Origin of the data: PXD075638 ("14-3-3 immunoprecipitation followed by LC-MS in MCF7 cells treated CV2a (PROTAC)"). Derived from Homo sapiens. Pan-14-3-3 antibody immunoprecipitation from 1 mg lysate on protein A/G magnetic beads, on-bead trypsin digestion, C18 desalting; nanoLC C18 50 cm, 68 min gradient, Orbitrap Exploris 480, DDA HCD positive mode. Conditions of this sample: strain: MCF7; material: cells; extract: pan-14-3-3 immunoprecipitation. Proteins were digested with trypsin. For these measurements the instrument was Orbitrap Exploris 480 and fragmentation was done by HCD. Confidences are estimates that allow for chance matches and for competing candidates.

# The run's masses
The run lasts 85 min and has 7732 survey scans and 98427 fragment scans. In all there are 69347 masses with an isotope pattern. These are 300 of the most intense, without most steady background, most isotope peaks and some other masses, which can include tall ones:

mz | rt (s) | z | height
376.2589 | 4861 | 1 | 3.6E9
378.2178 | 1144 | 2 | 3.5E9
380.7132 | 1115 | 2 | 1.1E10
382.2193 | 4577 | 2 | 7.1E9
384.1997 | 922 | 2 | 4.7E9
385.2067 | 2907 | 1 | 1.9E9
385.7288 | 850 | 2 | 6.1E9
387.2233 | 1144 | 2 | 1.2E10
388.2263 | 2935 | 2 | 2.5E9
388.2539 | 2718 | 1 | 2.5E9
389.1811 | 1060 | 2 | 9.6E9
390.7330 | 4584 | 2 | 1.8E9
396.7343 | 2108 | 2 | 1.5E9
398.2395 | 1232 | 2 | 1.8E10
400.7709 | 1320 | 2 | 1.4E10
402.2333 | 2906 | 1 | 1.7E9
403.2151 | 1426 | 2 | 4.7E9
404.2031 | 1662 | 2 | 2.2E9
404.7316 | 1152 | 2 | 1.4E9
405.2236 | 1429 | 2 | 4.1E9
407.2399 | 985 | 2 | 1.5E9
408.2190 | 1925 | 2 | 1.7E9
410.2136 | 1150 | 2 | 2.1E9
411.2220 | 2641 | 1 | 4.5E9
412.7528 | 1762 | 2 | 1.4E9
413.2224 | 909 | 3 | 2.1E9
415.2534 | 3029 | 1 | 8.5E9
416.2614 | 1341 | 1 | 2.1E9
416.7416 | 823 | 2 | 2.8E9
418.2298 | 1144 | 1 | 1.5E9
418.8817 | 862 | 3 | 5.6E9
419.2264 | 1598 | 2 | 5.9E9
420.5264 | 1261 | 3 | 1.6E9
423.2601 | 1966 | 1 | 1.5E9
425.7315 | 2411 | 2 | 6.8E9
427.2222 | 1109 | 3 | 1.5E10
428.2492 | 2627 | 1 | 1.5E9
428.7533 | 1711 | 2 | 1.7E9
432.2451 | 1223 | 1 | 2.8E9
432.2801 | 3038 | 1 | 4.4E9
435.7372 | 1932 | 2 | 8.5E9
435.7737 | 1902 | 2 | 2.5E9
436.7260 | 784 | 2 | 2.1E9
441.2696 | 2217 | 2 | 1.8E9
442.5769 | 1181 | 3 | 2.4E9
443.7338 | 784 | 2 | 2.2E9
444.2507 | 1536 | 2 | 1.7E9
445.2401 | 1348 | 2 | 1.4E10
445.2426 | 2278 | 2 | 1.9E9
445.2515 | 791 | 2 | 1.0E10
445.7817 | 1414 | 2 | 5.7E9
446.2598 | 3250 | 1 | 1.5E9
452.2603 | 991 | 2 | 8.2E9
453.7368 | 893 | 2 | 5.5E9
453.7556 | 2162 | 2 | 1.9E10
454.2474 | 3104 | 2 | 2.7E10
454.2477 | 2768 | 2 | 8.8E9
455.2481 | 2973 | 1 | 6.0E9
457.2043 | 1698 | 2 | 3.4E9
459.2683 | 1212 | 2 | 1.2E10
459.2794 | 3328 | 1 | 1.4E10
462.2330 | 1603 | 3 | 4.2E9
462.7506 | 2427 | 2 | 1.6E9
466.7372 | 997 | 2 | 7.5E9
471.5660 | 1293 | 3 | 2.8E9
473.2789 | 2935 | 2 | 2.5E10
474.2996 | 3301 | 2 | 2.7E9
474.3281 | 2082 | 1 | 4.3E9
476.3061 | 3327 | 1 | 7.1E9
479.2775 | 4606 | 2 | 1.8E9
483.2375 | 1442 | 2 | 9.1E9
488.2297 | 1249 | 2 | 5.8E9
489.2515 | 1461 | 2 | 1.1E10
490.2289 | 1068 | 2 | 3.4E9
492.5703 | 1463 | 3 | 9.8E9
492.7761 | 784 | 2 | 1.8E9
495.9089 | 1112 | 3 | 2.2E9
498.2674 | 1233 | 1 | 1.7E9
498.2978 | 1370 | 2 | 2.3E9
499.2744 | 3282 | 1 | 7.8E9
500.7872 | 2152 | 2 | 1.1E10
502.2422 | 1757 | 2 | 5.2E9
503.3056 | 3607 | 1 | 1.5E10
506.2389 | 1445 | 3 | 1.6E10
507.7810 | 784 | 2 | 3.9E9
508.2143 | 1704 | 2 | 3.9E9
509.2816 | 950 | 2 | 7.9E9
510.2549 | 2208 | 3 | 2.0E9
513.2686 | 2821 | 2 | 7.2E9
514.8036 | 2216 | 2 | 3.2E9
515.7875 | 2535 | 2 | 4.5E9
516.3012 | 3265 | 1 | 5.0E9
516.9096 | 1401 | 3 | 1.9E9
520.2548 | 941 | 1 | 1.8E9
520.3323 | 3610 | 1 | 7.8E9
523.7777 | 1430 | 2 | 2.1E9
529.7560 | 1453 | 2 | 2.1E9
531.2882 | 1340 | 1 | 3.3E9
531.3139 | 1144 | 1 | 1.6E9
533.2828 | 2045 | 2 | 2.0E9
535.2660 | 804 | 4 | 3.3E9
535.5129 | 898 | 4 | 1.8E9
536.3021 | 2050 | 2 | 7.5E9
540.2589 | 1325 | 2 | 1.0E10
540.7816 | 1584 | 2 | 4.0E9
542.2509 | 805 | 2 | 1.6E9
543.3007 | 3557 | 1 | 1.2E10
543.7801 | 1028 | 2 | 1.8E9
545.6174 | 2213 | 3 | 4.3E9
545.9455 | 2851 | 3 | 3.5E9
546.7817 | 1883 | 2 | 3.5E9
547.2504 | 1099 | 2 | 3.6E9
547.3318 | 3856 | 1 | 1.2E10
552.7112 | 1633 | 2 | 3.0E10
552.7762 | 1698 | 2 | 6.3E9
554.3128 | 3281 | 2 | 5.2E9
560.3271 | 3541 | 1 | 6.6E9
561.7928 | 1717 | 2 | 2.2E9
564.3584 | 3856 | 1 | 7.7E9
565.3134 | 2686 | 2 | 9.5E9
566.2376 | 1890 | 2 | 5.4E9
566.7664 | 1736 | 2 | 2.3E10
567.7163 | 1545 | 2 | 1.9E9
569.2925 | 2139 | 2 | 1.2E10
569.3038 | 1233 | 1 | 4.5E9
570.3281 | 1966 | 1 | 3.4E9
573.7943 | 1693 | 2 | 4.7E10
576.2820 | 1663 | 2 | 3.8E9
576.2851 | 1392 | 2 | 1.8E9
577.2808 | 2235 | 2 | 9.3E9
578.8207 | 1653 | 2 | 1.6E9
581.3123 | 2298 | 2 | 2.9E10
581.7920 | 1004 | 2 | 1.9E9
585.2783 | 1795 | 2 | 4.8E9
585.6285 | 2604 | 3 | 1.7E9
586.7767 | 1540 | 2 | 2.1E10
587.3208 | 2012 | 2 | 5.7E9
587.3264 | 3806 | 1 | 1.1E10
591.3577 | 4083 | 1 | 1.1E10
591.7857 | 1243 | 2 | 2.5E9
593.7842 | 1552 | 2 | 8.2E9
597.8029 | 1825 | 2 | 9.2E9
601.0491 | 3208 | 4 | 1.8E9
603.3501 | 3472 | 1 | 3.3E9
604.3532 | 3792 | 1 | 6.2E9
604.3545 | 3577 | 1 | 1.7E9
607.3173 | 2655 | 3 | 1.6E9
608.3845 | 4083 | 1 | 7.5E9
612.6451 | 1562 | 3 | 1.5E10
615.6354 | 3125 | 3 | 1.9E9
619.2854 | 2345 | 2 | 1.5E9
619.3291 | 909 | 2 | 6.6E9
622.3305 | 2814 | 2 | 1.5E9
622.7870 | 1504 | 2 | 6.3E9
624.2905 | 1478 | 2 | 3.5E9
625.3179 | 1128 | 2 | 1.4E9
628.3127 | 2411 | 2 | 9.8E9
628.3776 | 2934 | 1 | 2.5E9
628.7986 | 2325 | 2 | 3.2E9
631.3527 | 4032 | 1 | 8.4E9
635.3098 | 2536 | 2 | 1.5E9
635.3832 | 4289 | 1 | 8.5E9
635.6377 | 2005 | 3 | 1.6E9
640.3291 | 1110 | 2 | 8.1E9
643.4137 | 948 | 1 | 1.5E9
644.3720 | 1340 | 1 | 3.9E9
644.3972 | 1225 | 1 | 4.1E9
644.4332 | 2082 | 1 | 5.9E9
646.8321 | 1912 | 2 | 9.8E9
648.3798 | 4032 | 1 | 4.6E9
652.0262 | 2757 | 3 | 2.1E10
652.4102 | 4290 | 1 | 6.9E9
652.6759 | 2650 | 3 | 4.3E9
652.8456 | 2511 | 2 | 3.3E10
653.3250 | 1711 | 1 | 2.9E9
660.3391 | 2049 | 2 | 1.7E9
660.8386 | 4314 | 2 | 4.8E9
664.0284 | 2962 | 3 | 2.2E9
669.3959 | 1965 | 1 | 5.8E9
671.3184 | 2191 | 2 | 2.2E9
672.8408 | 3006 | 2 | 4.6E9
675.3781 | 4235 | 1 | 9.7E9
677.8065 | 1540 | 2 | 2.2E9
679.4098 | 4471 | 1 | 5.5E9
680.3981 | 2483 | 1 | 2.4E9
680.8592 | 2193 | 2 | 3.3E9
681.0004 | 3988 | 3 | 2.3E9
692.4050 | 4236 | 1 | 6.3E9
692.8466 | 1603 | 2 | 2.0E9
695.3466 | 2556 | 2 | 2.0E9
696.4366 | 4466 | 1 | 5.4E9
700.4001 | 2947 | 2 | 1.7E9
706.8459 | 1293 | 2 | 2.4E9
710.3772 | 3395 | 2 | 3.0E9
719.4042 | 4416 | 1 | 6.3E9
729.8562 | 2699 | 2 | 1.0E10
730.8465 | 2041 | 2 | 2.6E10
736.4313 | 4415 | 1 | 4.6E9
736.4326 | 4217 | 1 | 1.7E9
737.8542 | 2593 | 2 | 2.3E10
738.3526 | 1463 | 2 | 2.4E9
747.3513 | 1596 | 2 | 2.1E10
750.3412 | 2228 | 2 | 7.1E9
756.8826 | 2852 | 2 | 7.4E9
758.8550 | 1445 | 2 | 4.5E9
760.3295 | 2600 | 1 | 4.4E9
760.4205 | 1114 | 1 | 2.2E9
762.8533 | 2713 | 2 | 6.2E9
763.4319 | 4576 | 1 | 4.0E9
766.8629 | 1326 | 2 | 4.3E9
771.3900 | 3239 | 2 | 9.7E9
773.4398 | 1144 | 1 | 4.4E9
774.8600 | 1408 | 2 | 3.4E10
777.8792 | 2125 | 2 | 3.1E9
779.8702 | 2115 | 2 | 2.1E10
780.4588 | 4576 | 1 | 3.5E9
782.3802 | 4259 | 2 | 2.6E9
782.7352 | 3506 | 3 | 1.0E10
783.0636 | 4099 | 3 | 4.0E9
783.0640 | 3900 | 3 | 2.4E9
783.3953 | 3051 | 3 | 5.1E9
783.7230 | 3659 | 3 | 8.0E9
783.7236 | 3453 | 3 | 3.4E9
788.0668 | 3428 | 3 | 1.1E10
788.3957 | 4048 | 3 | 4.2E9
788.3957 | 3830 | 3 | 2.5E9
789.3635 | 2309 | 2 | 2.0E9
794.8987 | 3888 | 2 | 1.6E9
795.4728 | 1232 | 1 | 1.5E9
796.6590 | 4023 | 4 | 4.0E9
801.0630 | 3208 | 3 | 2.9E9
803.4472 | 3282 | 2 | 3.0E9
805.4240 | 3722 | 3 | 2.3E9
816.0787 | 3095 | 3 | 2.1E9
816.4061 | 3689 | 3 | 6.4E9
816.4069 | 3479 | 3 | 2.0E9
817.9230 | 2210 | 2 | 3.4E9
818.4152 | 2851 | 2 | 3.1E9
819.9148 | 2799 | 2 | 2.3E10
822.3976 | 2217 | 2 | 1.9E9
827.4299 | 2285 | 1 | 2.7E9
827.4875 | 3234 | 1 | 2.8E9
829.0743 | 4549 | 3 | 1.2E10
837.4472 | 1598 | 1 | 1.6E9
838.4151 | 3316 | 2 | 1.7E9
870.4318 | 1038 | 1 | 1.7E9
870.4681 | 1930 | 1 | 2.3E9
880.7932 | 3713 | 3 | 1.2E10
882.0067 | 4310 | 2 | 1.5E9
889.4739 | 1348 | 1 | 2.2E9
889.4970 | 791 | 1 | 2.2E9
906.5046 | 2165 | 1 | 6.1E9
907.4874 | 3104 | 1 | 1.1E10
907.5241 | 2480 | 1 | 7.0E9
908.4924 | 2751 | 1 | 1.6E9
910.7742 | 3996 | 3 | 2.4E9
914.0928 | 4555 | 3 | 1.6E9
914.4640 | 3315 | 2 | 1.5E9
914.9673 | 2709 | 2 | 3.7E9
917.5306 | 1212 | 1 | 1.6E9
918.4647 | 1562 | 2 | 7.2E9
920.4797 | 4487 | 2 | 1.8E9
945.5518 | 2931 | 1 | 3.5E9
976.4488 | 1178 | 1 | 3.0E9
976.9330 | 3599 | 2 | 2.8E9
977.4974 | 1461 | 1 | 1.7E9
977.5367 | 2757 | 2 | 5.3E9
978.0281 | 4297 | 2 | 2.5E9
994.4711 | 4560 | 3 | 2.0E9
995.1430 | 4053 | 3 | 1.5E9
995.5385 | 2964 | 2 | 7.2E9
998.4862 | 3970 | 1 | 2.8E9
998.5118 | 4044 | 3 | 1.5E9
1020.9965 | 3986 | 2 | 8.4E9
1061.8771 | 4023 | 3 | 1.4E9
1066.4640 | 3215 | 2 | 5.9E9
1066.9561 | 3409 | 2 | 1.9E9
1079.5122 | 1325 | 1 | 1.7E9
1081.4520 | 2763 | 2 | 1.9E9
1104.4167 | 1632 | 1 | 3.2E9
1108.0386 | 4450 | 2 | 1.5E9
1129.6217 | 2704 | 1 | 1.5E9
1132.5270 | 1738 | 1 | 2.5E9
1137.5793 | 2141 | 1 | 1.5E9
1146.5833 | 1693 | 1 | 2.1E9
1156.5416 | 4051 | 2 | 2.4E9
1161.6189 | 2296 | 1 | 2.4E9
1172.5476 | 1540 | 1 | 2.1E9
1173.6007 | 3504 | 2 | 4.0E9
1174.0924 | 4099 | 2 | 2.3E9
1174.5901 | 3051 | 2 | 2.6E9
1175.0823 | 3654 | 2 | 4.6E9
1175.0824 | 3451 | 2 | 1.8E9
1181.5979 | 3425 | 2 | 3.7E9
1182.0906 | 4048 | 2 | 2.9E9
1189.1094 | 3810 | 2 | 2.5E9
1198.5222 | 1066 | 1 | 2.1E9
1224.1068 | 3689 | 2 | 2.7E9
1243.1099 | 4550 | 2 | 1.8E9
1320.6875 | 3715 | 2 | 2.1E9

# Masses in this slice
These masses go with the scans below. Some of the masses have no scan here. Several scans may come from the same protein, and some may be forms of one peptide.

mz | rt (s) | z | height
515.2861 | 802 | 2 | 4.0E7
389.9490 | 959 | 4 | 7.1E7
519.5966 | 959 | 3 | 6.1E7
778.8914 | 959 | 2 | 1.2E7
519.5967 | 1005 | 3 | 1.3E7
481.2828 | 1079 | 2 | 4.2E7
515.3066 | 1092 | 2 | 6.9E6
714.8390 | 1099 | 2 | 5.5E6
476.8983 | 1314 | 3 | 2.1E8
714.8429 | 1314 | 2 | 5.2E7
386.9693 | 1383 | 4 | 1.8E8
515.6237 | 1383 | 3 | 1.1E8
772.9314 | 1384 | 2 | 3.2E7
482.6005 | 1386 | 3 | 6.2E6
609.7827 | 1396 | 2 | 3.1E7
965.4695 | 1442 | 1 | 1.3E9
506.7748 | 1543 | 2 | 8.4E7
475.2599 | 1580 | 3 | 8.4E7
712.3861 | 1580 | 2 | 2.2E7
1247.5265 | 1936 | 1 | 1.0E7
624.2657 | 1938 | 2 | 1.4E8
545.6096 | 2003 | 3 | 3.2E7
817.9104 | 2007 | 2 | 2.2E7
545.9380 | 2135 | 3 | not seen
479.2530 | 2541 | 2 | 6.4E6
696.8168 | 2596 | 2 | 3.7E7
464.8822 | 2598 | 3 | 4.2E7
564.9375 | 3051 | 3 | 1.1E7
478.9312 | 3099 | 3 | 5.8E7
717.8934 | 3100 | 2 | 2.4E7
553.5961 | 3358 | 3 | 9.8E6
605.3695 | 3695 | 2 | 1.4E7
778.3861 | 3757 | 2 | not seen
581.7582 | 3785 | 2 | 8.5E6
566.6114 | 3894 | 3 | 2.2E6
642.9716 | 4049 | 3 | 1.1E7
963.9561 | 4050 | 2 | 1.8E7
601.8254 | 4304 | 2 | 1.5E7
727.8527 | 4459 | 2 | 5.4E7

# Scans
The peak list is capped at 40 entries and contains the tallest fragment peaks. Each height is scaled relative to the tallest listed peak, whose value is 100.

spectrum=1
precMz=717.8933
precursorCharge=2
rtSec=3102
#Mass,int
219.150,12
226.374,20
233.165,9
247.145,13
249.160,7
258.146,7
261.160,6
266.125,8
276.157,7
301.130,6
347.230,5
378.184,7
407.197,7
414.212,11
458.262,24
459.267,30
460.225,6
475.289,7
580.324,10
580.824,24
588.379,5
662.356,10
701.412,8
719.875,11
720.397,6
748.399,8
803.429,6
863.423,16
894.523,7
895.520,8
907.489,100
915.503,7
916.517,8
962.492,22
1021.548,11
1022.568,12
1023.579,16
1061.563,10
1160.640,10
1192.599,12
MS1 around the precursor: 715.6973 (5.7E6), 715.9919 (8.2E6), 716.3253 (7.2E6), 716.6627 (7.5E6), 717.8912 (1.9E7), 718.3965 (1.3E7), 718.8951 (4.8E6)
Plausible peptides: {"IYHQFIIIMEK": "good"}
Fragment matches: 249.160 (a2), 258.146 (y2-H2O), 276.157 (y2), 407.197 (y3), 414.212 (b3), 458.262 (b7(2+)), 580.324 (b9(2+)), 915.503 (b7)

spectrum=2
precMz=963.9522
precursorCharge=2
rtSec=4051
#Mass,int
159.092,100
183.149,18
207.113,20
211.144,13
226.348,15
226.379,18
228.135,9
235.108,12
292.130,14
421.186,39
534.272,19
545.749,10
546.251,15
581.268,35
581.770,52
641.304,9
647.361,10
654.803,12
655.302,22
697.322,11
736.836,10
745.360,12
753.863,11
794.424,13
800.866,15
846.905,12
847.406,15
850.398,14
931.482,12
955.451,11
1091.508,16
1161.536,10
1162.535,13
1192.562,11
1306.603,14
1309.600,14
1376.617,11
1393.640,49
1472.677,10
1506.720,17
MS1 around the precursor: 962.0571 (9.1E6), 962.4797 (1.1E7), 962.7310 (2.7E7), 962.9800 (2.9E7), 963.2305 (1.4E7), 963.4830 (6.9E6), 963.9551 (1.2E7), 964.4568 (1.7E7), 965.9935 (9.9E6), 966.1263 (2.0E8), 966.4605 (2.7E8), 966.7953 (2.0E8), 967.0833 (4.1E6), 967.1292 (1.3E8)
Plausible peptides: {"SFWLSNTC[Carbamidomethyl]HFLNC[Carbamidomethyl]LK": "firm"}
Fragment matches: 159.092 (immonium W), 207.113 (a2), 228.135 (int LN), 235.108 (b2), 421.186 (b3), 534.272 (b4), 647.361 (y5), 697.322 (b11(2+)), 753.863 (y12(2+)), 794.424 (y6), 846.905 (y13(2+)), 847.406 (y13(2+) 13C), 931.482 (y7), 1091.508 (y8), 1192.562 (y9), 1306.603 (y10), 1376.617 (b11-NH3), 1393.640 (b11), 1506.720 (y12)

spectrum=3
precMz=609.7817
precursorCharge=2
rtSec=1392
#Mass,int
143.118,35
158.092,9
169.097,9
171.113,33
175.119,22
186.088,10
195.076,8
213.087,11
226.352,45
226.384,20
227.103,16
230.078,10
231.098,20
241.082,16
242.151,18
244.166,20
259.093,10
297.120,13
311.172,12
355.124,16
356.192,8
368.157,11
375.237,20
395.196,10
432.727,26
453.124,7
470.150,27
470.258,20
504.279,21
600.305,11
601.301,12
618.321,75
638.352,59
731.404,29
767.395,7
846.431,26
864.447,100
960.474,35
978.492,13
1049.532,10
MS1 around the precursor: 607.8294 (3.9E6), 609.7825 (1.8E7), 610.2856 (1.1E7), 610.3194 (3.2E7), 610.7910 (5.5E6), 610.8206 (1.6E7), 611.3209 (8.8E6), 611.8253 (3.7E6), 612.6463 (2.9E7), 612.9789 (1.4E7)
Plausible peptides: {"EENDINESIR": "firm"}
Fragment matches: 158.092 (y1-NH3), 175.119 (y1), 231.098 (a2), 241.082 (b2-H2O), 259.093 (b2), 355.124 (b3-H2O), 375.237 (y3), 470.150 (b4-H2O), 504.279 (y4), 600.305 (y5-H2O), 618.321 (y5), 731.404 (y6), 846.431 (y7), 960.474 (y8)
Probably mixed in: GLANPEPAPEPK (2+, m/z 610.32): 171.113 (b2), 242.151 (b3), 244.166 (y2), 356.192 (b4), 470.258 (y4), 638.352 (y6), 767.395 (y7), 864.447 (y8), 978.492 (y9), 1049.532 (y10)

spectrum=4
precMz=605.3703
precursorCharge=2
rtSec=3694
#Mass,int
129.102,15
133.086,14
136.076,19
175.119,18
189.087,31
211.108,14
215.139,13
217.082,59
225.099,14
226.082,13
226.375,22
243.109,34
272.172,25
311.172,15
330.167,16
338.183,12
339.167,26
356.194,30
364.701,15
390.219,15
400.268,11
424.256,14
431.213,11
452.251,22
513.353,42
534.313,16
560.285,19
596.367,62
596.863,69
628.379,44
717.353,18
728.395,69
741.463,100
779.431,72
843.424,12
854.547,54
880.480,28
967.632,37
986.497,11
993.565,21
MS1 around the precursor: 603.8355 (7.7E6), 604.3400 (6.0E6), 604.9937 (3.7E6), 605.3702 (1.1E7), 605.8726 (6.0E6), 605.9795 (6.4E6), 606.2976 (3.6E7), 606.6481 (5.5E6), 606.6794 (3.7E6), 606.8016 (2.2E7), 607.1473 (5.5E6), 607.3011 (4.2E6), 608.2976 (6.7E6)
Plausible peptides: {"QNLILDLKPR": "firm"}
Fragment matches: 175.119 (y1), 225.099 (b2-H2O), 226.082 (b2-NH3), 243.109 (b2), 272.172 (y2), 338.183 (b3-H2O), 339.167 (b3-NH3), 356.194 (b3), 400.268 (y3), 452.251 (b4-NH3), 513.353 (y4), 596.367 (prec-H2O(2+)), 596.863 (prec-NH3(2+)), 628.379 (y5), 741.463 (y6), 854.547 (y7), 967.632 (y8)

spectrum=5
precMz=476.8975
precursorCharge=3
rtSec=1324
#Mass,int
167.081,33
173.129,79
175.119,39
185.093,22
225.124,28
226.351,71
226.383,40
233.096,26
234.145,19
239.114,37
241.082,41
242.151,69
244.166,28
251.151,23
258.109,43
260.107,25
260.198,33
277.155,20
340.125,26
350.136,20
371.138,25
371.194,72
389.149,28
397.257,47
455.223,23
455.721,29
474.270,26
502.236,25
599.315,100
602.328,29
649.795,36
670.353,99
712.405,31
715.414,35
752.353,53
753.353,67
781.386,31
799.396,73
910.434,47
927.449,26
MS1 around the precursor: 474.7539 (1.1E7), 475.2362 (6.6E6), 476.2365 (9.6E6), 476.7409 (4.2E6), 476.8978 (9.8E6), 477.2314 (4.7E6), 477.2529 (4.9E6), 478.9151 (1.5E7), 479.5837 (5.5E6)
Plausible peptides: {"IQEMQEASDHLK": "firm"}
Fragment matches: 225.124 (b2-NH3), 242.151 (b2), 251.151 (int HL), 258.109 (int QE), 260.107 (int MQ), 260.198 (y2), 340.125 (int SDH), 371.138 (int QEM-H2O), 371.194 (b3), 389.149 (int QEM), 397.257 (y3), 455.223 (y8-H2O(2+)), 455.721 (y8-NH3(2+)), 502.236 (b4), 599.315 (y5), 649.795 (y11-NH3(2+)), 670.353 (y6), 781.386 (y7-H2O), 799.396 (y7), 910.434 (y8-NH3), 927.449 (y8)

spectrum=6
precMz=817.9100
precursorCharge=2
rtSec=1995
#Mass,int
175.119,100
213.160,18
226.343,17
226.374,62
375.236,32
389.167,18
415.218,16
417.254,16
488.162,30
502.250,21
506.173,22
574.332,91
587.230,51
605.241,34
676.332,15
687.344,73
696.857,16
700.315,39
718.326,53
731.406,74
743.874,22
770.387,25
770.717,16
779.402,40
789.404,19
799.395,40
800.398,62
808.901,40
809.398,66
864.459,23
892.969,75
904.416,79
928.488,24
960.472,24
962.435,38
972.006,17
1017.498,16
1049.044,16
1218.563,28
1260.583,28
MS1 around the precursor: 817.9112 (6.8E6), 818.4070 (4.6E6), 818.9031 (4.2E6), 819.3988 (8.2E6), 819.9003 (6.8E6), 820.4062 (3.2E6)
Compared with scan 3, this peptide measures about 416.26 Da heavier. Shared peaks include scan 3's y1, y3, y6 and y8.
Plausible peptides: {"LFREENDINESIR": "firm"}
Fragment matches: 175.119 (y1), 375.236 (y3), 417.254 (b3), 488.162 (int EEND), 731.406 (y6), 789.404 (b6), 808.901 (prec-H2O(2+)), 809.398 (prec-NH3(2+)), 904.416 (b7), 960.472 (y8), 1017.498 (b8), 1218.563 (y10), 1260.583 (b10)

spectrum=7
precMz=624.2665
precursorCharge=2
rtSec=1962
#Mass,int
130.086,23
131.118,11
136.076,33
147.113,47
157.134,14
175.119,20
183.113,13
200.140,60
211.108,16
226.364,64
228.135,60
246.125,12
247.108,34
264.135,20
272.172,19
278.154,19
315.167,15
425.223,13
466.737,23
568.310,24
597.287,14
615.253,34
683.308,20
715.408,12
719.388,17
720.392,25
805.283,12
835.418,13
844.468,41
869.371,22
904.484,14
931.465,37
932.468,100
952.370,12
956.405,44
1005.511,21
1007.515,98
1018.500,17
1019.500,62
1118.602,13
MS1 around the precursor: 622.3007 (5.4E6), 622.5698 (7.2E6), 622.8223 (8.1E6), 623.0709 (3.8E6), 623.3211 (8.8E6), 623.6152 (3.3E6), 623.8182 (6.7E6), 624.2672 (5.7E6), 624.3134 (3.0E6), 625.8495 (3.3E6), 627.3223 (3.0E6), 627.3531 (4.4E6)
Plausible peptides: {"QYSGEEEFMK": "firm"}
Fragment matches: 130.086 (y1-NH3), 136.076 (immonium Y), 147.113 (y1), 264.135 (a2), 278.154 (y2), 425.223 (y3), 683.308 (y5), 869.371 (y7), 952.370 (b8-H2O), 956.405 (y8)
Probably mixed in: NLSPDGQYVPR (2+, m/z 623.32): 175.119 (y1), 228.135 (b2), 272.172 (y2), 315.167 (b3), 719.388 (y6), 931.465 (y8), 1018.500 (y9)

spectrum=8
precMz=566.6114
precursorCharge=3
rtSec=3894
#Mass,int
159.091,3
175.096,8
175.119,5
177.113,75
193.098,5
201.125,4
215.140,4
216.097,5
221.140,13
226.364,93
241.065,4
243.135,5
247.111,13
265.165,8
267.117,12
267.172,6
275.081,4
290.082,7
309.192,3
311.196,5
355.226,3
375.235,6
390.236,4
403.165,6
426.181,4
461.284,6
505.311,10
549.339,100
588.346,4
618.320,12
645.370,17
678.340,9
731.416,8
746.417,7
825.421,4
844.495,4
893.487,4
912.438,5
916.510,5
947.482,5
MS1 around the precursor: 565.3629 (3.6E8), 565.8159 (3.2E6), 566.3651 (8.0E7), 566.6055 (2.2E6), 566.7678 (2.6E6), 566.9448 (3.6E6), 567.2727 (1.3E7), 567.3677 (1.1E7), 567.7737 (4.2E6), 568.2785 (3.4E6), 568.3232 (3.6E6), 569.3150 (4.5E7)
Plausible peptides: {"C[Carbamidomethyl]NISYLEEWLKDK": "speculative"}
Fragment matches: 159.091 (immonium W), 275.081 (b2), 390.236 (y3), 947.482 (y7)

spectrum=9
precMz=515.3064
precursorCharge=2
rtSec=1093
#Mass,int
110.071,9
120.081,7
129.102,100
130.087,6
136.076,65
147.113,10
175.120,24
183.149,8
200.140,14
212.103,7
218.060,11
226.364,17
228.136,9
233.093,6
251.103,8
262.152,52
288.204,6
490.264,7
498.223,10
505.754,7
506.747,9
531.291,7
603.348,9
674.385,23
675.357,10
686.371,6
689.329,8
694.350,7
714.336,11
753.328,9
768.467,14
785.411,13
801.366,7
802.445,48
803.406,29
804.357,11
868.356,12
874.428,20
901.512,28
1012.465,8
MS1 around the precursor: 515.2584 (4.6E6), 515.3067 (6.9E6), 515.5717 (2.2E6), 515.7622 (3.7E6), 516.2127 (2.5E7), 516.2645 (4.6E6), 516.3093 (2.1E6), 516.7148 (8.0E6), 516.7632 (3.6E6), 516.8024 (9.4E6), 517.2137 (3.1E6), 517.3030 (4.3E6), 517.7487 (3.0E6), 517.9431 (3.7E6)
Plausible peptides: {"KVQALLN[Deamidated]SR": "firm"}
Fragment matches: 175.120 (y1), 262.152 (y2), 490.264 (y4), 603.348 (y5), 674.385 (y6), 768.467 (b7), 785.411 (y7-NH3), 802.445 (y7), 901.512 (y8)

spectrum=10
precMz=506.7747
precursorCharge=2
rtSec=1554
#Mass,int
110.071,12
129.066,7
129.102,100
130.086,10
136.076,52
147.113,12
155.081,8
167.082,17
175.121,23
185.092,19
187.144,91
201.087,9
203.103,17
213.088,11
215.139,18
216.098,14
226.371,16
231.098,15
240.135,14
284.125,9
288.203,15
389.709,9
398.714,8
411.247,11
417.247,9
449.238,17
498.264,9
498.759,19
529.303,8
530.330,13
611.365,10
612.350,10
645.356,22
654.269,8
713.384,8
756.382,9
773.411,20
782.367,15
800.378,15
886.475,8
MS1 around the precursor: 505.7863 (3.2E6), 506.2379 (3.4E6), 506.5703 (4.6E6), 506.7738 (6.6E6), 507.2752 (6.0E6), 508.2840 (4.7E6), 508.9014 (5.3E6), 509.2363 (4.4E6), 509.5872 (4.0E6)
Plausible peptides: {"[Gln->pyro-Glu]-QKQDLEIR": "firm"}
Fragment matches: 175.121 (y1), 240.135 (b2), 288.203 (y2), 417.247 (y3), 498.264 (prec-NH3(2+)), 530.330 (y4), 645.356 (y5), 756.382 (y6-NH3), 773.411 (y6)

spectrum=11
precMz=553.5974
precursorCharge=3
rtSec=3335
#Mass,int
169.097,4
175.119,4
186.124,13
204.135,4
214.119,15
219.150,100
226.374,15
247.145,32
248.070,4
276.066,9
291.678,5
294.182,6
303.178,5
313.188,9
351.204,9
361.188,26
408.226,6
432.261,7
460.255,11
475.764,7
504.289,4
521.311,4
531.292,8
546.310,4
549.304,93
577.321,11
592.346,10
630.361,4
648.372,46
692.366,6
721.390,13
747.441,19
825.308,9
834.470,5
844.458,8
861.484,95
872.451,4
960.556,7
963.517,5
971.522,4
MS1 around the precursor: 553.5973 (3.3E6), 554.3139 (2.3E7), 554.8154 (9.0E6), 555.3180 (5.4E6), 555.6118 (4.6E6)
Plausible peptides: {"DC[Carbamidomethyl]YEKEIEALNFK": "good"}
Fragment matches: 248.070 (a2), 276.066 (b2), 294.182 (y2), 408.226 (y3), 521.311 (y4), 546.310 (y9(2+)), 592.346 (y5), 692.366 (y11(2+)), 721.390 (y6), 825.308 (b6), 834.470 (y7), 963.517 (y8)
Probably mixed in: FVNVVPTFGK (2+, m/z 554.31): 204.135 (y2), 247.145 (b2), 351.204 (y3), 361.188 (b3), 460.255 (b4), 549.304 (y5), 648.372 (y6), 747.441 (y7), 861.484 (y8), 960.556 (y9)

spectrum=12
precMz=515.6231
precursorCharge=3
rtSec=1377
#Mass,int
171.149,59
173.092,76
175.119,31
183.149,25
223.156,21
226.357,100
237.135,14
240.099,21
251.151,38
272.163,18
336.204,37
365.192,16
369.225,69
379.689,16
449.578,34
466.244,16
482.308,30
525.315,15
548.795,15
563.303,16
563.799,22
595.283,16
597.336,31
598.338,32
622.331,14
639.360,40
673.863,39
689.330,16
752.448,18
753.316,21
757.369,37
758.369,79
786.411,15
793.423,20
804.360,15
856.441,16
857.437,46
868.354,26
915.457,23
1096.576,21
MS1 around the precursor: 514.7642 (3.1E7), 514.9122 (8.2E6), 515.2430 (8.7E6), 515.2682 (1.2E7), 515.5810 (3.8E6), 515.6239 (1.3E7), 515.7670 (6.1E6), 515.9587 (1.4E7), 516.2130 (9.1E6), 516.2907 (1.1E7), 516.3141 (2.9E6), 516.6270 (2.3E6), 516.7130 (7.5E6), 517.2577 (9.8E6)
Plausible peptides: {"VVHLSQEINHLQK": "firm"}
Fragment matches: 171.149 (a2), 336.204 (b3), 365.192 (int INH), 449.578 (y11(3+)), 466.244 (int HLSQ), 525.315 (y4), 548.795 (y9(2+)), 622.331 (y5-NH3), 639.360 (y5), 673.863 (y11(2+)), 752.448 (y6), 793.423 (b7), 1096.576 (y9)
Probably mixed in: TAVC[Carbamidomethyl]DIPPR (2+, m/z 514.76): 173.092 (b2), 175.119 (y1), 272.163 (b3), 369.225 (y3), 482.308 (y4), 597.336 (y5), 757.369 (y6), 856.441 (y7)

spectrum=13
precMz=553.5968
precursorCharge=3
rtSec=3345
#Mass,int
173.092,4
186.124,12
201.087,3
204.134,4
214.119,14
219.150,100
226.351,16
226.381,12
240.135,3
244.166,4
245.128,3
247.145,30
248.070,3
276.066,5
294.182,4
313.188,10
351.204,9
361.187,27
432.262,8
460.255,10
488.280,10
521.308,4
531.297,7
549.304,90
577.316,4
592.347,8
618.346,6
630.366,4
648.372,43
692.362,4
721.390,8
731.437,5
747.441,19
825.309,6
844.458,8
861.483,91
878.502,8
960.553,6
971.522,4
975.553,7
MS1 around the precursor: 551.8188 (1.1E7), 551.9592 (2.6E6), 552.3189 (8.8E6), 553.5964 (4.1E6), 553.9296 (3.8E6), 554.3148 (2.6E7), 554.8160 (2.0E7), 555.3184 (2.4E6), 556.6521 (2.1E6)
Same precursor as scan 11 and at about the same time. The peaks in common include that scan's b2, b6, y2, y4, y5, y6 and y11(2+).
Plausible peptides: {"DC[Carbamidomethyl]YEKEIEALNFK": "good"}
Fragment matches: 248.070 (a2), 276.066 (b2), 294.182 (y2), 521.308 (y4), 592.347 (y5), 692.362 (y11(2+)), 721.390 (y6), 825.309 (b6)
Probably mixed in: FVNVVPTFGK (2+, m/z 554.31): 204.134 (y2), 247.145 (b2), 351.204 (y3), 361.187 (b3), 460.255 (b4), 549.304 (y5), 648.372 (y6), 747.441 (y7), 861.483 (y8), 960.553 (y9)

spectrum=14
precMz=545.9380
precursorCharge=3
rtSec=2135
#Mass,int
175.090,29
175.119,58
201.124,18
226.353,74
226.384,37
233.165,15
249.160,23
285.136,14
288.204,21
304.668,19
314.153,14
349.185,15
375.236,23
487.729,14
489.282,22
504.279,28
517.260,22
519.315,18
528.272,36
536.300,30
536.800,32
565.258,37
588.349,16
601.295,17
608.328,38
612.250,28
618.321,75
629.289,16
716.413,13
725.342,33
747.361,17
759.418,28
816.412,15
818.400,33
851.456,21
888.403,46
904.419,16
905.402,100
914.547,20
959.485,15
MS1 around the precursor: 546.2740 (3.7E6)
Compared with scan 6, the neutral mass is about 0.99 Da heavier. The peaks in common include scan 6's y1 and y3. Moved by the same mass: scan 6's b7 to 905.402.
Plausible peptides: {"LFREEN[Deamidated]DINESIR": "good"}
Fragment matches: 175.119 (y1), 233.165 (a2), 288.204 (y2), 375.236 (y3), 504.279 (y4), 601.295 (y5-NH3), 618.321 (y5), 818.400 (prec(2+)), 905.402 (b7)

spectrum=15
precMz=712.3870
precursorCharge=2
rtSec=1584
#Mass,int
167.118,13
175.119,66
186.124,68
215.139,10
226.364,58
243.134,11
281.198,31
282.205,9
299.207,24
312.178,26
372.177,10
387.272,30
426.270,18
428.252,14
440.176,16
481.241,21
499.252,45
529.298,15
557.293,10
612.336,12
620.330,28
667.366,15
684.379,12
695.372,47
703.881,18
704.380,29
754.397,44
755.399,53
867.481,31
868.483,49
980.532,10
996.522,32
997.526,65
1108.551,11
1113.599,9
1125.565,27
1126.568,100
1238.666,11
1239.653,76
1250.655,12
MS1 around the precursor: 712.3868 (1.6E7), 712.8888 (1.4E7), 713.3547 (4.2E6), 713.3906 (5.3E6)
Plausible peptides: {"GKLEELSNQLHR": "firm"}
Fragment matches: 175.119 (y1), 186.124 (b2), 281.198 (b3-H2O), 299.207 (b3), 312.178 (y2), 372.177 (int LEE), 428.252 (b4), 529.298 (a5), 557.293 (b5), 667.366 (y5), 754.397 (y6), 867.481 (y7), 996.522 (y8), 1125.565 (y9)

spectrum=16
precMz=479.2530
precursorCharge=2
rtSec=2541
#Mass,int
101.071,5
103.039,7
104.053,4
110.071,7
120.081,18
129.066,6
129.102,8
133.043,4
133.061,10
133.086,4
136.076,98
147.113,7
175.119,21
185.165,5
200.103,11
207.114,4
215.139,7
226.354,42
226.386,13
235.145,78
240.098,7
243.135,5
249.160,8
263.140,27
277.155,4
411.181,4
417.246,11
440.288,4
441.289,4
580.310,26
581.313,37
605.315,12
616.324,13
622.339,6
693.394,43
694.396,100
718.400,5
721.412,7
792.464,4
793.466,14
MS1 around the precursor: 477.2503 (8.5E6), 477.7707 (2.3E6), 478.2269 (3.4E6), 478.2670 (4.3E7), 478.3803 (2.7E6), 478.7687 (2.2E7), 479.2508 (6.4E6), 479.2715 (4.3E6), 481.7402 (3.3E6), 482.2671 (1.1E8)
Plausible peptides: {"[Gln->pyro-Glu]-QQISELEK": "tentative"}
Fragment matches: 101.071 (immonium Q), 129.102 (y1-H2O), 147.113 (y1), 240.098 (b2), 605.315 (y5), 718.400 (y6)

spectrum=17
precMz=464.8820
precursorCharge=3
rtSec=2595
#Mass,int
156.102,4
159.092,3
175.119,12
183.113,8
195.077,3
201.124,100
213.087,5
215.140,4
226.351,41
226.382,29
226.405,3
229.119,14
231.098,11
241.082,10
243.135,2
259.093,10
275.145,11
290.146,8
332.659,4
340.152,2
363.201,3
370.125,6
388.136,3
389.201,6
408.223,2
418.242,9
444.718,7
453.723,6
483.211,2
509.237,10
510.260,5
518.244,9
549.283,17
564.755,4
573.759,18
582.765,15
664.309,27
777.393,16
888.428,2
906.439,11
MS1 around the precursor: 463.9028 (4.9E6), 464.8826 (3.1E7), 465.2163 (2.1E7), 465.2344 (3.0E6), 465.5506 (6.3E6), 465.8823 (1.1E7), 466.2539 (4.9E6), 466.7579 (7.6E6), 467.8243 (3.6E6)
Plausible peptides: {"DLEEELDMKDR": "firm"}
Fragment matches: 175.119 (y1), 201.124 (a2), 215.140 (int LE-CO), 229.119 (b2), 231.098 (int EE-CO), 241.082 (int EE-H2O), 243.135 (int LE), 259.093 (int EE), 275.145 (y4(2+)), 290.146 (y2), 332.659 (y5(2+)), 340.152 (b3-H2O), 370.125 (int EEE-H2O), 388.136 (int EEE), 389.201 (y6(2+)), 418.242 (y3), 444.718 (y7-H2O(2+)), 453.723 (y7(2+)), 509.237 (y8-H2O(2+)), 518.244 (y8(2+)), 549.283 (y4), 573.759 (y9-H2O(2+)), 582.765 (y9(2+)), 664.309 (y5), 777.393 (y6), 888.428 (y7-H2O), 906.439 (y7)

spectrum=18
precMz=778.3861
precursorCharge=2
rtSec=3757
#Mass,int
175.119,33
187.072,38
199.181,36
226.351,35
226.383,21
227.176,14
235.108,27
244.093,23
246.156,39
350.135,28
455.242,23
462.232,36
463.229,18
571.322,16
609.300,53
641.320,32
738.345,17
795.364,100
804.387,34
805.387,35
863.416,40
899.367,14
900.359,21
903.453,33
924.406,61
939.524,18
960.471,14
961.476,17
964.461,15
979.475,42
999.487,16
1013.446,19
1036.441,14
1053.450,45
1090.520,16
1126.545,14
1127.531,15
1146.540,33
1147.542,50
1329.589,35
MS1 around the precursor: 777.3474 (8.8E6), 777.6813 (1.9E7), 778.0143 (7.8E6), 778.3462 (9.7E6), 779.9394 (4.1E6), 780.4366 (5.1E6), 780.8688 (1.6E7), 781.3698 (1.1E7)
Plausible peptides: {"ILN[Deamidated]SYTPIDDFEK": "fair"}
Fragment matches: 199.181 (a2), 227.176 (b2), 863.416 (y7), 964.461 (y8), 1127.531 (y9), 1329.589 (y11)

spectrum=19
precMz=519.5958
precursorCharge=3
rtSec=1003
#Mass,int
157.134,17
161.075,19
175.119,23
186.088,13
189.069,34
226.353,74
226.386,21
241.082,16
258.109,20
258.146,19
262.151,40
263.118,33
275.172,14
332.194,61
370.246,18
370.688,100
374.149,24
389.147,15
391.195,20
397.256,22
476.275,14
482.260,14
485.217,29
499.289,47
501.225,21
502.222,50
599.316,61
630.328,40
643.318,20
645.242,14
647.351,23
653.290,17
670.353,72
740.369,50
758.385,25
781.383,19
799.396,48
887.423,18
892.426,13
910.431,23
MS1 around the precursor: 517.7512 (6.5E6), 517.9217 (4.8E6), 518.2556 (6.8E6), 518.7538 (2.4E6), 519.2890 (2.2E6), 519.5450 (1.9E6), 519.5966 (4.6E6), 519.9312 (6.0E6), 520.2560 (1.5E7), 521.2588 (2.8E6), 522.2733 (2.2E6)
Relative to scan 5, this peptide measures about 128.09 Da heavier. Recurring here: scan 5's y3, y5, y6 and y7. Moved by the same mass: scan 5's b2 to 370.246 (b3 here), b3 to 499.289 (b4 here), b4 to 630.328 (b5 here).
Plausible peptides: {"KIQEMQEASDHLK": "firm"}
Fragment matches: 258.109 (int QE), 370.246 (b3), 370.688 (b6-H2O(2+)), 389.147 (int QEM), 391.195 (y7-H2O(2+)), 397.256 (y3), 482.260 (b4-NH3), 499.289 (b4), 599.316 (y5), 630.328 (b5), 670.353 (y6), 758.385 (b6), 781.383 (y7-H2O), 799.396 (y7), 887.423 (b7), 910.431 (y8-NH3)

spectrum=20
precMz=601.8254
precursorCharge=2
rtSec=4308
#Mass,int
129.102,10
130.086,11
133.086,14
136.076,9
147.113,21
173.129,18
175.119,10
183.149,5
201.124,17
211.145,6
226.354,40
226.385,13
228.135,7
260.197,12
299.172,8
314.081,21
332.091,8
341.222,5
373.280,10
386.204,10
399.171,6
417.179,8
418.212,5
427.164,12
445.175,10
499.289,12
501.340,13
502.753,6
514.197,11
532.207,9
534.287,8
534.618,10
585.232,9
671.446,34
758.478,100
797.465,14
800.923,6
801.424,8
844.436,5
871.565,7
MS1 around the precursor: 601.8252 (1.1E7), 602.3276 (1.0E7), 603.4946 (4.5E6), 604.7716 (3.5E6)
Plausible peptides: {"C[Pyro-carbamidomethyl]TSLSAVQIIK": "fair"}
Fragment matches: 129.102 (y1-H2O), 130.086 (y1-NH3), 147.113 (y1), 173.129 (int SL-CO), 201.124 (int SL), 228.135 (int VQ), 260.197 (y2), 299.172 (int AVQ), 314.081 (b3-H2O), 332.091 (b3), 373.280 (y3), 386.204 (int SAVQ), 417.179 (a4), 427.164 (b4-H2O), 445.175 (b4), 501.340 (y4), 514.197 (b5-H2O), 532.207 (b5), 585.232 (b6-H2O), 671.446 (y6), 758.478 (y7), 871.565 (y8)

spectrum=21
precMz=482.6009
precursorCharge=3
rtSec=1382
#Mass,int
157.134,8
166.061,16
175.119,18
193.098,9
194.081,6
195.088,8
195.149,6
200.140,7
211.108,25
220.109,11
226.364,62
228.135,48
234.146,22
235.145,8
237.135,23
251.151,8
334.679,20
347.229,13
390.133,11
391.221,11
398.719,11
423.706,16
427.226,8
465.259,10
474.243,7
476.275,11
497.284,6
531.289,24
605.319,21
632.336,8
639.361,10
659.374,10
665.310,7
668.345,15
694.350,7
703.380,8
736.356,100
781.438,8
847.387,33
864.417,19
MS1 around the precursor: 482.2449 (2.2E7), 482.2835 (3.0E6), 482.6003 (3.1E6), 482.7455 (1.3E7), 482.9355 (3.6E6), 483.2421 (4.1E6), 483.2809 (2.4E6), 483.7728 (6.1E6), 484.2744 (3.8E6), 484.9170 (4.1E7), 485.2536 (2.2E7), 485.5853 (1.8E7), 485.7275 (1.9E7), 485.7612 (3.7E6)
Compared with scan 12, the neutral mass is about 99.07 Da lighter. The peaks in common include that scan's y5. Shifted by that mass: that scan's b3 to 237.135 (b2 here), b7 to 694.350 (b6 here).
Plausible peptides: {"VHLSQEINHLQK": "tentative"}
Fragment matches: 237.135 (b2), 639.361 (y5), 694.350 (b6)

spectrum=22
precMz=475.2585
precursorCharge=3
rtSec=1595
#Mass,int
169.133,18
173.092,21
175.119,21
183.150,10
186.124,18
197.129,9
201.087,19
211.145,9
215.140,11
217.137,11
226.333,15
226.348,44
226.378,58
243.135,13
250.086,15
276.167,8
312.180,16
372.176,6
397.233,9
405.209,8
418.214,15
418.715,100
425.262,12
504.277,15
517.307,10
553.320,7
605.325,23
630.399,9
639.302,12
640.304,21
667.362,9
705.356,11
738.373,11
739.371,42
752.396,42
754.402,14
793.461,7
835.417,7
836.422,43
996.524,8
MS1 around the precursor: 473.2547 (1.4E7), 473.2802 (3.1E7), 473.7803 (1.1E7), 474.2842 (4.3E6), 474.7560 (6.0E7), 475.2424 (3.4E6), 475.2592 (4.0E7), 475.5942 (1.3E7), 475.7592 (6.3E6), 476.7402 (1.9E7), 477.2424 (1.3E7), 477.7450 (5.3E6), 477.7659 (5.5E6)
The same neutral mass as scan 15, in a different charge state and at about the same time. The peaks in common include that scan's b2, y1, y2, y5, y6 and y8.
Plausible peptides: {"GKLEELSNQLHR": "good"}
Fragment matches: 175.119 (y1), 186.124 (b2), 312.180 (y2), 425.262 (y3), 553.320 (y4), 667.362 (y5), 754.402 (y6), 996.524 (y8)

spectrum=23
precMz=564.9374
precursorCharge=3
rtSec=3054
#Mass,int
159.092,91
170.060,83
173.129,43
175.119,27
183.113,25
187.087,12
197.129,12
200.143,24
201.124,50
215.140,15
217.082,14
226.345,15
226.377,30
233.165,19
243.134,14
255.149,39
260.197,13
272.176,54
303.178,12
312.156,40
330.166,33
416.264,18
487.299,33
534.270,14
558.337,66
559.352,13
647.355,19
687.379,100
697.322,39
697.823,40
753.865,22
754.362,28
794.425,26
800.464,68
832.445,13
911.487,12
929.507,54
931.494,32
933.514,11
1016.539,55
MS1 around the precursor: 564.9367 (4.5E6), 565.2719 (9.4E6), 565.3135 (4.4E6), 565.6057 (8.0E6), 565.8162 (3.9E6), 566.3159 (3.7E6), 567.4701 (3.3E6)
Against scan 2, this peptide measures about 234.10 Da lighter. The peaks in common include scan 2's y5, y6 and y12(2+).
Plausible peptides: {"WLSNTC[Carbamidomethyl]HFLNC[Carbamidomethyl]LK": "firm"}
Fragment matches: 159.092 (immonium W), 260.197 (y2), 272.176 (a2), 534.270 (y4), 647.355 (y5), 697.322 (y11(2+)), 697.823 (y11(2+) 13C), 753.865 (y12(2+)), 754.362 (y12(2+) 13C), 794.425 (y6)

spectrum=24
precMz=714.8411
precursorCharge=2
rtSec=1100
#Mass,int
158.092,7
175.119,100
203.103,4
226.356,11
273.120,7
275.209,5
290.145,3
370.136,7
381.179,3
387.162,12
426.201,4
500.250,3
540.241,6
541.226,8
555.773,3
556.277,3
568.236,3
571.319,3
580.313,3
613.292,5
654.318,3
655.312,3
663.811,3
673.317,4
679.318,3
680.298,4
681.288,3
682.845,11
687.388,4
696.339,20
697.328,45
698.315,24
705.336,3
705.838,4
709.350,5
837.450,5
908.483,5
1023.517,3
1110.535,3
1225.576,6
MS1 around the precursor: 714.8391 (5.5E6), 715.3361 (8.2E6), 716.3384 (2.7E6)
Plausible peptides: {"TTDSDAKEIYER selected as M+1": "firm"}
Fragment matches: 158.092 (y1-NH3), 175.119 (y1), 203.103 (b2), 555.773 (y9(2+)), 556.277 (y9(2+) 13C), 580.313 (y4), 613.292 (y10(2+)), 655.312 (y11-NH3(2+)), 663.811 (y11(2+)), 705.336 (prec-H2O(2+)), 705.838 (prec-H2O(2+) 13C), 709.350 (y5), 837.450 (y6), 908.483 (y7), 1023.517 (y8), 1110.535 (y9), 1225.576 (y10)

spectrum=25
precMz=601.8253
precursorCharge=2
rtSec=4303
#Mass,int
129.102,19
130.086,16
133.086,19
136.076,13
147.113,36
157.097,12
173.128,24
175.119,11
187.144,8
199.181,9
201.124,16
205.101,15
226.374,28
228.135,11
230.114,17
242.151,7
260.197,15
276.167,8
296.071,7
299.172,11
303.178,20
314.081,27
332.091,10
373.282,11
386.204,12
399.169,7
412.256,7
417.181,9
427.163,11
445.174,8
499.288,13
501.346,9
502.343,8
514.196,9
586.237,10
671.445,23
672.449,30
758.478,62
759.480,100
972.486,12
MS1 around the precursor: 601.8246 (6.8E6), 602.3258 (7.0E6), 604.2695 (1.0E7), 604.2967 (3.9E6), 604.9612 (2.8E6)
Plausible peptides: {"C[Pyro-carbamidomethyl]TSLSAVQIIK": "fair"}
Fragment matches: 129.102 (y1-H2O), 130.086 (y1-NH3), 147.113 (y1), 260.197 (y2), 299.172 (int AVQ), 314.081 (b3-H2O), 332.091 (b3), 373.282 (y3), 386.204 (int SAVQ), 412.256 (int AVQI), 417.181 (a4), 427.163 (b4-H2O), 445.174 (b4), 514.196 (b5-H2O), 671.445 (y6), 758.478 (y7)

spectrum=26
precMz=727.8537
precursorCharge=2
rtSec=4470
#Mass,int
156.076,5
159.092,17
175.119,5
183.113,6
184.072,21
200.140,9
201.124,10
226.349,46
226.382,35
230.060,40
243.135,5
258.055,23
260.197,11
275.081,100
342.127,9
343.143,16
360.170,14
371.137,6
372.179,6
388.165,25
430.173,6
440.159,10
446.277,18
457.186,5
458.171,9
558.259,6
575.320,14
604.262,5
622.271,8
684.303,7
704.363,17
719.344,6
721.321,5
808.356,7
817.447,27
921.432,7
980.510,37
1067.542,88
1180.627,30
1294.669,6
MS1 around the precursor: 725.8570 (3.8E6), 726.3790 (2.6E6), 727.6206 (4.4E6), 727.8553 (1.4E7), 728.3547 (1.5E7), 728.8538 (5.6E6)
Plausible peptides: {"C[Carbamidomethyl]NISYLEEWLK": "firm"}
Fragment matches: 159.092 (immonium W), 183.113 (int IS-H2O), 201.124 (int IS), 243.135 (int LE), 258.055 (b2-NH3), 260.197 (y2), 275.081 (b2), 360.170 (a3), 371.137 (b3-NH3), 372.179 (int LEE), 388.165 (b3), 446.277 (y3), 457.186 (b4-H2O), 458.171 (b4-NH3), 558.259 (int LEEW), 575.320 (y4), 704.363 (y5), 719.344 (prec-NH3(2+)), 817.447 (y6), 980.510 (y7), 1067.542 (y8), 1180.627 (y9), 1294.669 (y10)

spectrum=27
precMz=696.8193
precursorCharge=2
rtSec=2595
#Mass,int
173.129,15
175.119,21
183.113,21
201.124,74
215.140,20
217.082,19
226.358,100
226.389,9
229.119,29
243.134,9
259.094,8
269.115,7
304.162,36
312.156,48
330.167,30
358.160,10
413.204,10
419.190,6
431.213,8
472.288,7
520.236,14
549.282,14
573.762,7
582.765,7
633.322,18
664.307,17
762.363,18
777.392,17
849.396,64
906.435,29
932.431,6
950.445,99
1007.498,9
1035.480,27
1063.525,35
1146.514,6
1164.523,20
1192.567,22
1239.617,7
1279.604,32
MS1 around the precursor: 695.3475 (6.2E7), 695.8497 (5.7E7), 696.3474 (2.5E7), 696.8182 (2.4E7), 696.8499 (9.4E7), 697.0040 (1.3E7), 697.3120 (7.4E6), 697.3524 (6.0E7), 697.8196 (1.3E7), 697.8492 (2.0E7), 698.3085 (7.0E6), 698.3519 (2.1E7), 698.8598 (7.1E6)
Same neutral mass as scan 17, at another charge and at about the same time. Shared peaks include scan 17's b2, y1, y4, y5, y6, y7 and y9(2+).
Plausible peptides: {"DLEEELDMKDR": "firm"}
Fragment matches: 175.119 (y1), 201.124 (a2), 229.119 (b2), 330.167 (a3), 358.160 (b3), 549.282 (y4), 573.762 (y9-H2O(2+)), 582.765 (y9(2+)), 664.307 (y5), 777.392 (y6), 906.435 (y7), 1035.480 (y8), 1146.514 (y9-H2O), 1164.523 (y9)
Probably mixed in: ISELTSELTDER (2+, m/z 696.85): 304.162 (y2), 419.190 (y3), 520.236 (y4), 633.322 (y5), 762.363 (y6), 849.396 (y7), 950.445 (y8), 1063.525 (y9), 1192.567 (y10), 1279.604 (y11)

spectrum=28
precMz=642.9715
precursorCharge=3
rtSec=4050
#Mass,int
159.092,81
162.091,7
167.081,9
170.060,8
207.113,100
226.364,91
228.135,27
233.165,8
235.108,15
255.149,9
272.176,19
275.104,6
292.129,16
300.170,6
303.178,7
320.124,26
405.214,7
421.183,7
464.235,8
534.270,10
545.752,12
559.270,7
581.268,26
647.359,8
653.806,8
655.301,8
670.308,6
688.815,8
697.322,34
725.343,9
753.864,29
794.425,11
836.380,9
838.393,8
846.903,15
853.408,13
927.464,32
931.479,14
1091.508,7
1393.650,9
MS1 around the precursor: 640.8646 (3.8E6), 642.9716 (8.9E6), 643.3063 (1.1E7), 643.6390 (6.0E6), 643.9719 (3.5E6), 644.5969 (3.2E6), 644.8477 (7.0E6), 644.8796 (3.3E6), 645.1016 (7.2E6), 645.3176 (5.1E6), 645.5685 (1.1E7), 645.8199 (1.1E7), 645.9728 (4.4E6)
Same neutral mass as scan 2, in a different charge state and at about the same time. The peaks in common include that scan's b11, b11(2+), y5, y6, y7, y8, y12(2+) and y13(2+).
Plausible peptides: {"SFWLSNTC[Carbamidomethyl]HFLNC[Carbamidomethyl]LK": "firm"}
Fragment matches: 159.092 (immonium W), 207.113 (a2), 228.135 (int LN), 235.108 (b2), 272.176 (int WL-CO), 300.170 (int WL), 421.183 (b3), 534.270 (b4), 647.359 (y5), 653.806 (y10(2+)), 688.815 (b11-NH3(2+)), 697.322 (b11(2+)), 753.864 (y12(2+)), 794.425 (y6), 836.380 (b7), 838.393 (y13-NH3(2+)), 846.903 (y13(2+)), 931.479 (y7), 1091.508 (y8), 1393.650 (b11)

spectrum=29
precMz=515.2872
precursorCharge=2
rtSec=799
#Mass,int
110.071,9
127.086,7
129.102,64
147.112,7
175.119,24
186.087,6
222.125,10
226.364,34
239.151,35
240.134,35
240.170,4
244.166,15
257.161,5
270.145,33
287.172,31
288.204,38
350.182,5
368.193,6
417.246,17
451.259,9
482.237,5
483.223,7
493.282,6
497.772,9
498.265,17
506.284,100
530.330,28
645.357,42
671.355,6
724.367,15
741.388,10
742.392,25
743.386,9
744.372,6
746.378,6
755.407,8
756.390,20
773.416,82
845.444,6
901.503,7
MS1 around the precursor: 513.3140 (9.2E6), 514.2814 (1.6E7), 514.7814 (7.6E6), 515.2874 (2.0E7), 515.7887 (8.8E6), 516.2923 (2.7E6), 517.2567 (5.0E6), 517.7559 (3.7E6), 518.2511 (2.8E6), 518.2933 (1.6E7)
Against scan 10, this peptide measures about 17.02 Da heavier. The peaks in common include that scan's y1, y2, y3, y4, y5 and y6. Shifted by that mass: scan 10's b2 to 257.161.
Plausible peptides: {"QKQDLEIR": "firm"}
Fragment matches: 175.119 (y1), 239.151 (b2-H2O), 240.134 (b2-NH3), 257.161 (b2), 288.204 (y2), 368.193 (b3-NH3), 417.246 (y3), 451.259 (y7(2+)), 482.237 (b4-H2O), 483.223 (b4-NH3), 506.284 (prec-H2O(2+)), 530.330 (y4), 645.357 (y5), 724.367 (b6-H2O), 755.407 (y6-H2O), 756.390 (y6-NH3), 773.416 (y6), 901.503 (y7)

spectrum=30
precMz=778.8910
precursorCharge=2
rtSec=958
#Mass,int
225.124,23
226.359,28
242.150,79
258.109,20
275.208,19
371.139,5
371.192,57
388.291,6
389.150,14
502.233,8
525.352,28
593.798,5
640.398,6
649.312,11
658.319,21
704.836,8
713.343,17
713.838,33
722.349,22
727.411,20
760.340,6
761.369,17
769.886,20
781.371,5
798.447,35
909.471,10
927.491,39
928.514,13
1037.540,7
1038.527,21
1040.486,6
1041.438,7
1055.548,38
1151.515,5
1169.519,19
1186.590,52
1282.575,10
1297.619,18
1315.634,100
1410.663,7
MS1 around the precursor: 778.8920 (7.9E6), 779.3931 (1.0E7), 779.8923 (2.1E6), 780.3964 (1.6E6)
Relative to scan 5, this peptide measures about 128.10 Da heavier. Recurring here: scan 5's b2, b3 and b4. Moved by the same mass: scan 5's y2 to 388.291 (y3 here), y3 to 525.352 (y4 here), y5 to 727.411 (y6 here), y6 to 798.447 (y7 here), y7 to 927.491 (y8 here).
Plausible peptides: {"IQEMQEASDHLKK": "firm"}
Fragment matches: 225.124 (b2-NH3), 242.150 (b2), 258.109 (int QE), 275.208 (y2), 371.139 (int QEM-H2O), 371.192 (b3), 388.291 (y3), 389.150 (int QEM), 502.233 (b4), 525.352 (y4), 593.798 (y10(2+)), 649.312 (y11-H2O(2+)), 658.319 (y11(2+)), 713.343 (y12-H2O(2+)), 713.838 (y12-NH3(2+)), 722.349 (y12(2+)), 727.411 (y6), 769.886 (prec-H2O(2+)), 798.447 (y7), 927.491 (y8), 1037.540 (y9-H2O), 1038.527 (y9-NH3), 1055.548 (y9), 1186.590 (y10), 1282.575 (b11), 1297.619 (y11-H2O), 1315.634 (y11), 1410.663 (b12)

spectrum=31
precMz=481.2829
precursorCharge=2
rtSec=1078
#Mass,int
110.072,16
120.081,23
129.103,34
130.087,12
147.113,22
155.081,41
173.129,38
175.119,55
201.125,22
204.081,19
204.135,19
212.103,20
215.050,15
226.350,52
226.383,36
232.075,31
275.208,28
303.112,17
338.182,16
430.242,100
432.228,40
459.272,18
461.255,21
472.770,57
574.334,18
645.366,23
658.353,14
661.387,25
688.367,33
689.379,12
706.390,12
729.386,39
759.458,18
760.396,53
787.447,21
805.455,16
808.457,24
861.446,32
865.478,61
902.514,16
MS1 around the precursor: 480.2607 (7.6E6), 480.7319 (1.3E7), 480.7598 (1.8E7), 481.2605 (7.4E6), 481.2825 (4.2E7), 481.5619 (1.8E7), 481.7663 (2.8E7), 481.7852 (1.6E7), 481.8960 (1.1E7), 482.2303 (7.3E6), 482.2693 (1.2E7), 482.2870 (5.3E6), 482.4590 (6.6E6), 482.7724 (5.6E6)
Plausible peptides: {"RVTPSFVR": "firm"}
Fragment matches: 120.081 (immonium F), 175.119 (y1), 472.770 (prec-NH3(2+)), 706.390 (y6), 787.447 (b7), 805.455 (y7)
Probably mixed in: AC[Carbamidomethyl]ALDPGTR (2+, m/z 480.73): 232.075 (b2), 303.112 (b3), 430.242 (y4), 658.353 (y6), 729.386 (y7)

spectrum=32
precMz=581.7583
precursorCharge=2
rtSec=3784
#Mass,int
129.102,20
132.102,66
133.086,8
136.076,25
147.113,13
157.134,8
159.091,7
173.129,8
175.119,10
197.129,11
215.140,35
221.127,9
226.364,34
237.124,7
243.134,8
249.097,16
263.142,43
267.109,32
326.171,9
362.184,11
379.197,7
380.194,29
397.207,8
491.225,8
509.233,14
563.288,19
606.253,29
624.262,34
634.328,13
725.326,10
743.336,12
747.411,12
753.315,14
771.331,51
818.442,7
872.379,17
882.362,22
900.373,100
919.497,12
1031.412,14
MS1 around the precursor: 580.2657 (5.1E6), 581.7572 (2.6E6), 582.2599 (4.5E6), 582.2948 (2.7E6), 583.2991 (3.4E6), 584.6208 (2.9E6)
Plausible peptides: {"EHLEDFEML": "firm"}
Fragment matches: 132.102 (y1), 215.140 (int LE-CO), 243.134 (int LE), 249.097 (b2-H2O), 263.142 (y2), 267.109 (b2), 362.184 (b3-H2O), 380.194 (b3), 491.225 (b4-H2O), 509.233 (b4), 606.253 (b5-H2O), 624.262 (b5), 743.336 (a6), 753.315 (b6-H2O), 771.331 (b6), 872.379 (a7), 882.362 (b7-H2O), 900.373 (b7), 1031.412 (b8)

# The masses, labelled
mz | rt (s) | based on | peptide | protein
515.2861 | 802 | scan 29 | QKQDLEIR | MYO5C
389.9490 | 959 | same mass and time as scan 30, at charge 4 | IQEMQEASDHLKK | MYO5C
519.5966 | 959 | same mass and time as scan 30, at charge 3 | IQEMQEASDHLKK | MYO5C
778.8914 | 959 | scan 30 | IQEMQEASDHLKK | MYO5C
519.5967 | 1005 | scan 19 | KIQEMQEASDHLK | MYO5C
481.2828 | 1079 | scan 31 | RVTPSFVR | MYO5C
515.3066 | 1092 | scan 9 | KVQALLN[Deamidated]SR | MYO5C
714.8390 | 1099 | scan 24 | TTDSDAKEIYER selected as M+1 | MYO5C
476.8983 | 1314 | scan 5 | IQEMQEASDHLK | MYO5C
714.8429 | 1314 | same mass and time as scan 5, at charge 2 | IQEMQEASDHLK | MYO5C
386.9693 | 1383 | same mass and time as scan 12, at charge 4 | VVHLSQEINHLQK | MYO5C
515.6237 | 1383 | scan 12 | VVHLSQEINHLQK | MYO5C
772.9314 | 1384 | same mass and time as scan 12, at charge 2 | VVHLSQEINHLQK | MYO5C
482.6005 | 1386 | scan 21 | VHLSQEINHLQK (uncertain) | MYO5C, if the peptide is right
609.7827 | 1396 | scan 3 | EENDINESIR | MYO5C
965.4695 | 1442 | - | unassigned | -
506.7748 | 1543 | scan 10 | [Gln->pyro-Glu]-QKQDLEIR | MYO5C
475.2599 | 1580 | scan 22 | GKLEELSNQLHR | MYO5C
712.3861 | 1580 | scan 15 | GKLEELSNQLHR | MYO5C
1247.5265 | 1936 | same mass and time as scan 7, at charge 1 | QYSGEEEFMK | MYO5C
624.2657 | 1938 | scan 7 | QYSGEEEFMK | MYO5C
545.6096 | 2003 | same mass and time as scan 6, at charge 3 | LFREENDINESIR | MYO5C
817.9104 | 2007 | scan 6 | LFREENDINESIR | MYO5C
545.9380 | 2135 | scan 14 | LFREEN[Deamidated]DINESIR | MYO5C
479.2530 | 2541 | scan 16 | [Gln->pyro-Glu]-QQISELEK (uncertain) | MYO5C, if the peptide is right
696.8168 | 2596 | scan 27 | DLEEELDMKDR | MYO5C
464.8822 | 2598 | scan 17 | DLEEELDMKDR | MYO5C
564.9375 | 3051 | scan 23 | WLSNTC[Carbamidomethyl]HFLNC[Carbamidomethyl]LK | MYO5C
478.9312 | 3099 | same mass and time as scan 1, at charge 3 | IYHQFIIIMEK | MYO5C
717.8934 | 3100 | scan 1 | IYHQFIIIMEK | MYO5C
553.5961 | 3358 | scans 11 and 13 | DC[Carbamidomethyl]YEKEIEALNFK | MYO5C
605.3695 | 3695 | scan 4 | QNLILDLKPR | MYO5C
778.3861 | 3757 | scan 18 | ILN[Deamidated]SYTPIDDFEK (uncertain) | MYO5C, if the peptide is right
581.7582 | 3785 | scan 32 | EHLEDFEML | MYO5C
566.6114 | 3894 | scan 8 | C[Carbamidomethyl]NISYLEEWLKDK (only a guess) | MYO5C, if the peptide is right
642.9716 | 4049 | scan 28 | SFWLSNTC[Carbamidomethyl]HFLNC[Carbamidomethyl]LK | MYO5C
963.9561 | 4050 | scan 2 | SFWLSNTC[Carbamidomethyl]HFLNC[Carbamidomethyl]LK | MYO5C
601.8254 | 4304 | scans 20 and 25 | C[Pyro-carbamidomethyl]TSLSAVQIIK (uncertain) | MYO5C, if the peptide is right
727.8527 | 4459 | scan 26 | C[Carbamidomethyl]NISYLEEWLK | MYO5C

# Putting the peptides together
- Scans 1, 2, 3, 4, 5, 6, 7, 9, 10, 11, 12, 13, 14, 15, 17, 19, 22, 23, 24, 26, 27, 28, 29, 30, 31 and 32: 20 peptides of Unconventional myosin-Vc (MYO5C, Q9NQX4). These scans cover residues 1160-1198, 1224-1231, 1241-1252, 1281-1294, 1319-1329, 1376-1385, 1433-1466, 1496-1506, 1608-1618, 1646-1657 and 1682-1698 of its 1742 residues. Scans 8, 16, 18, 20, 21 and 25 may belong here too.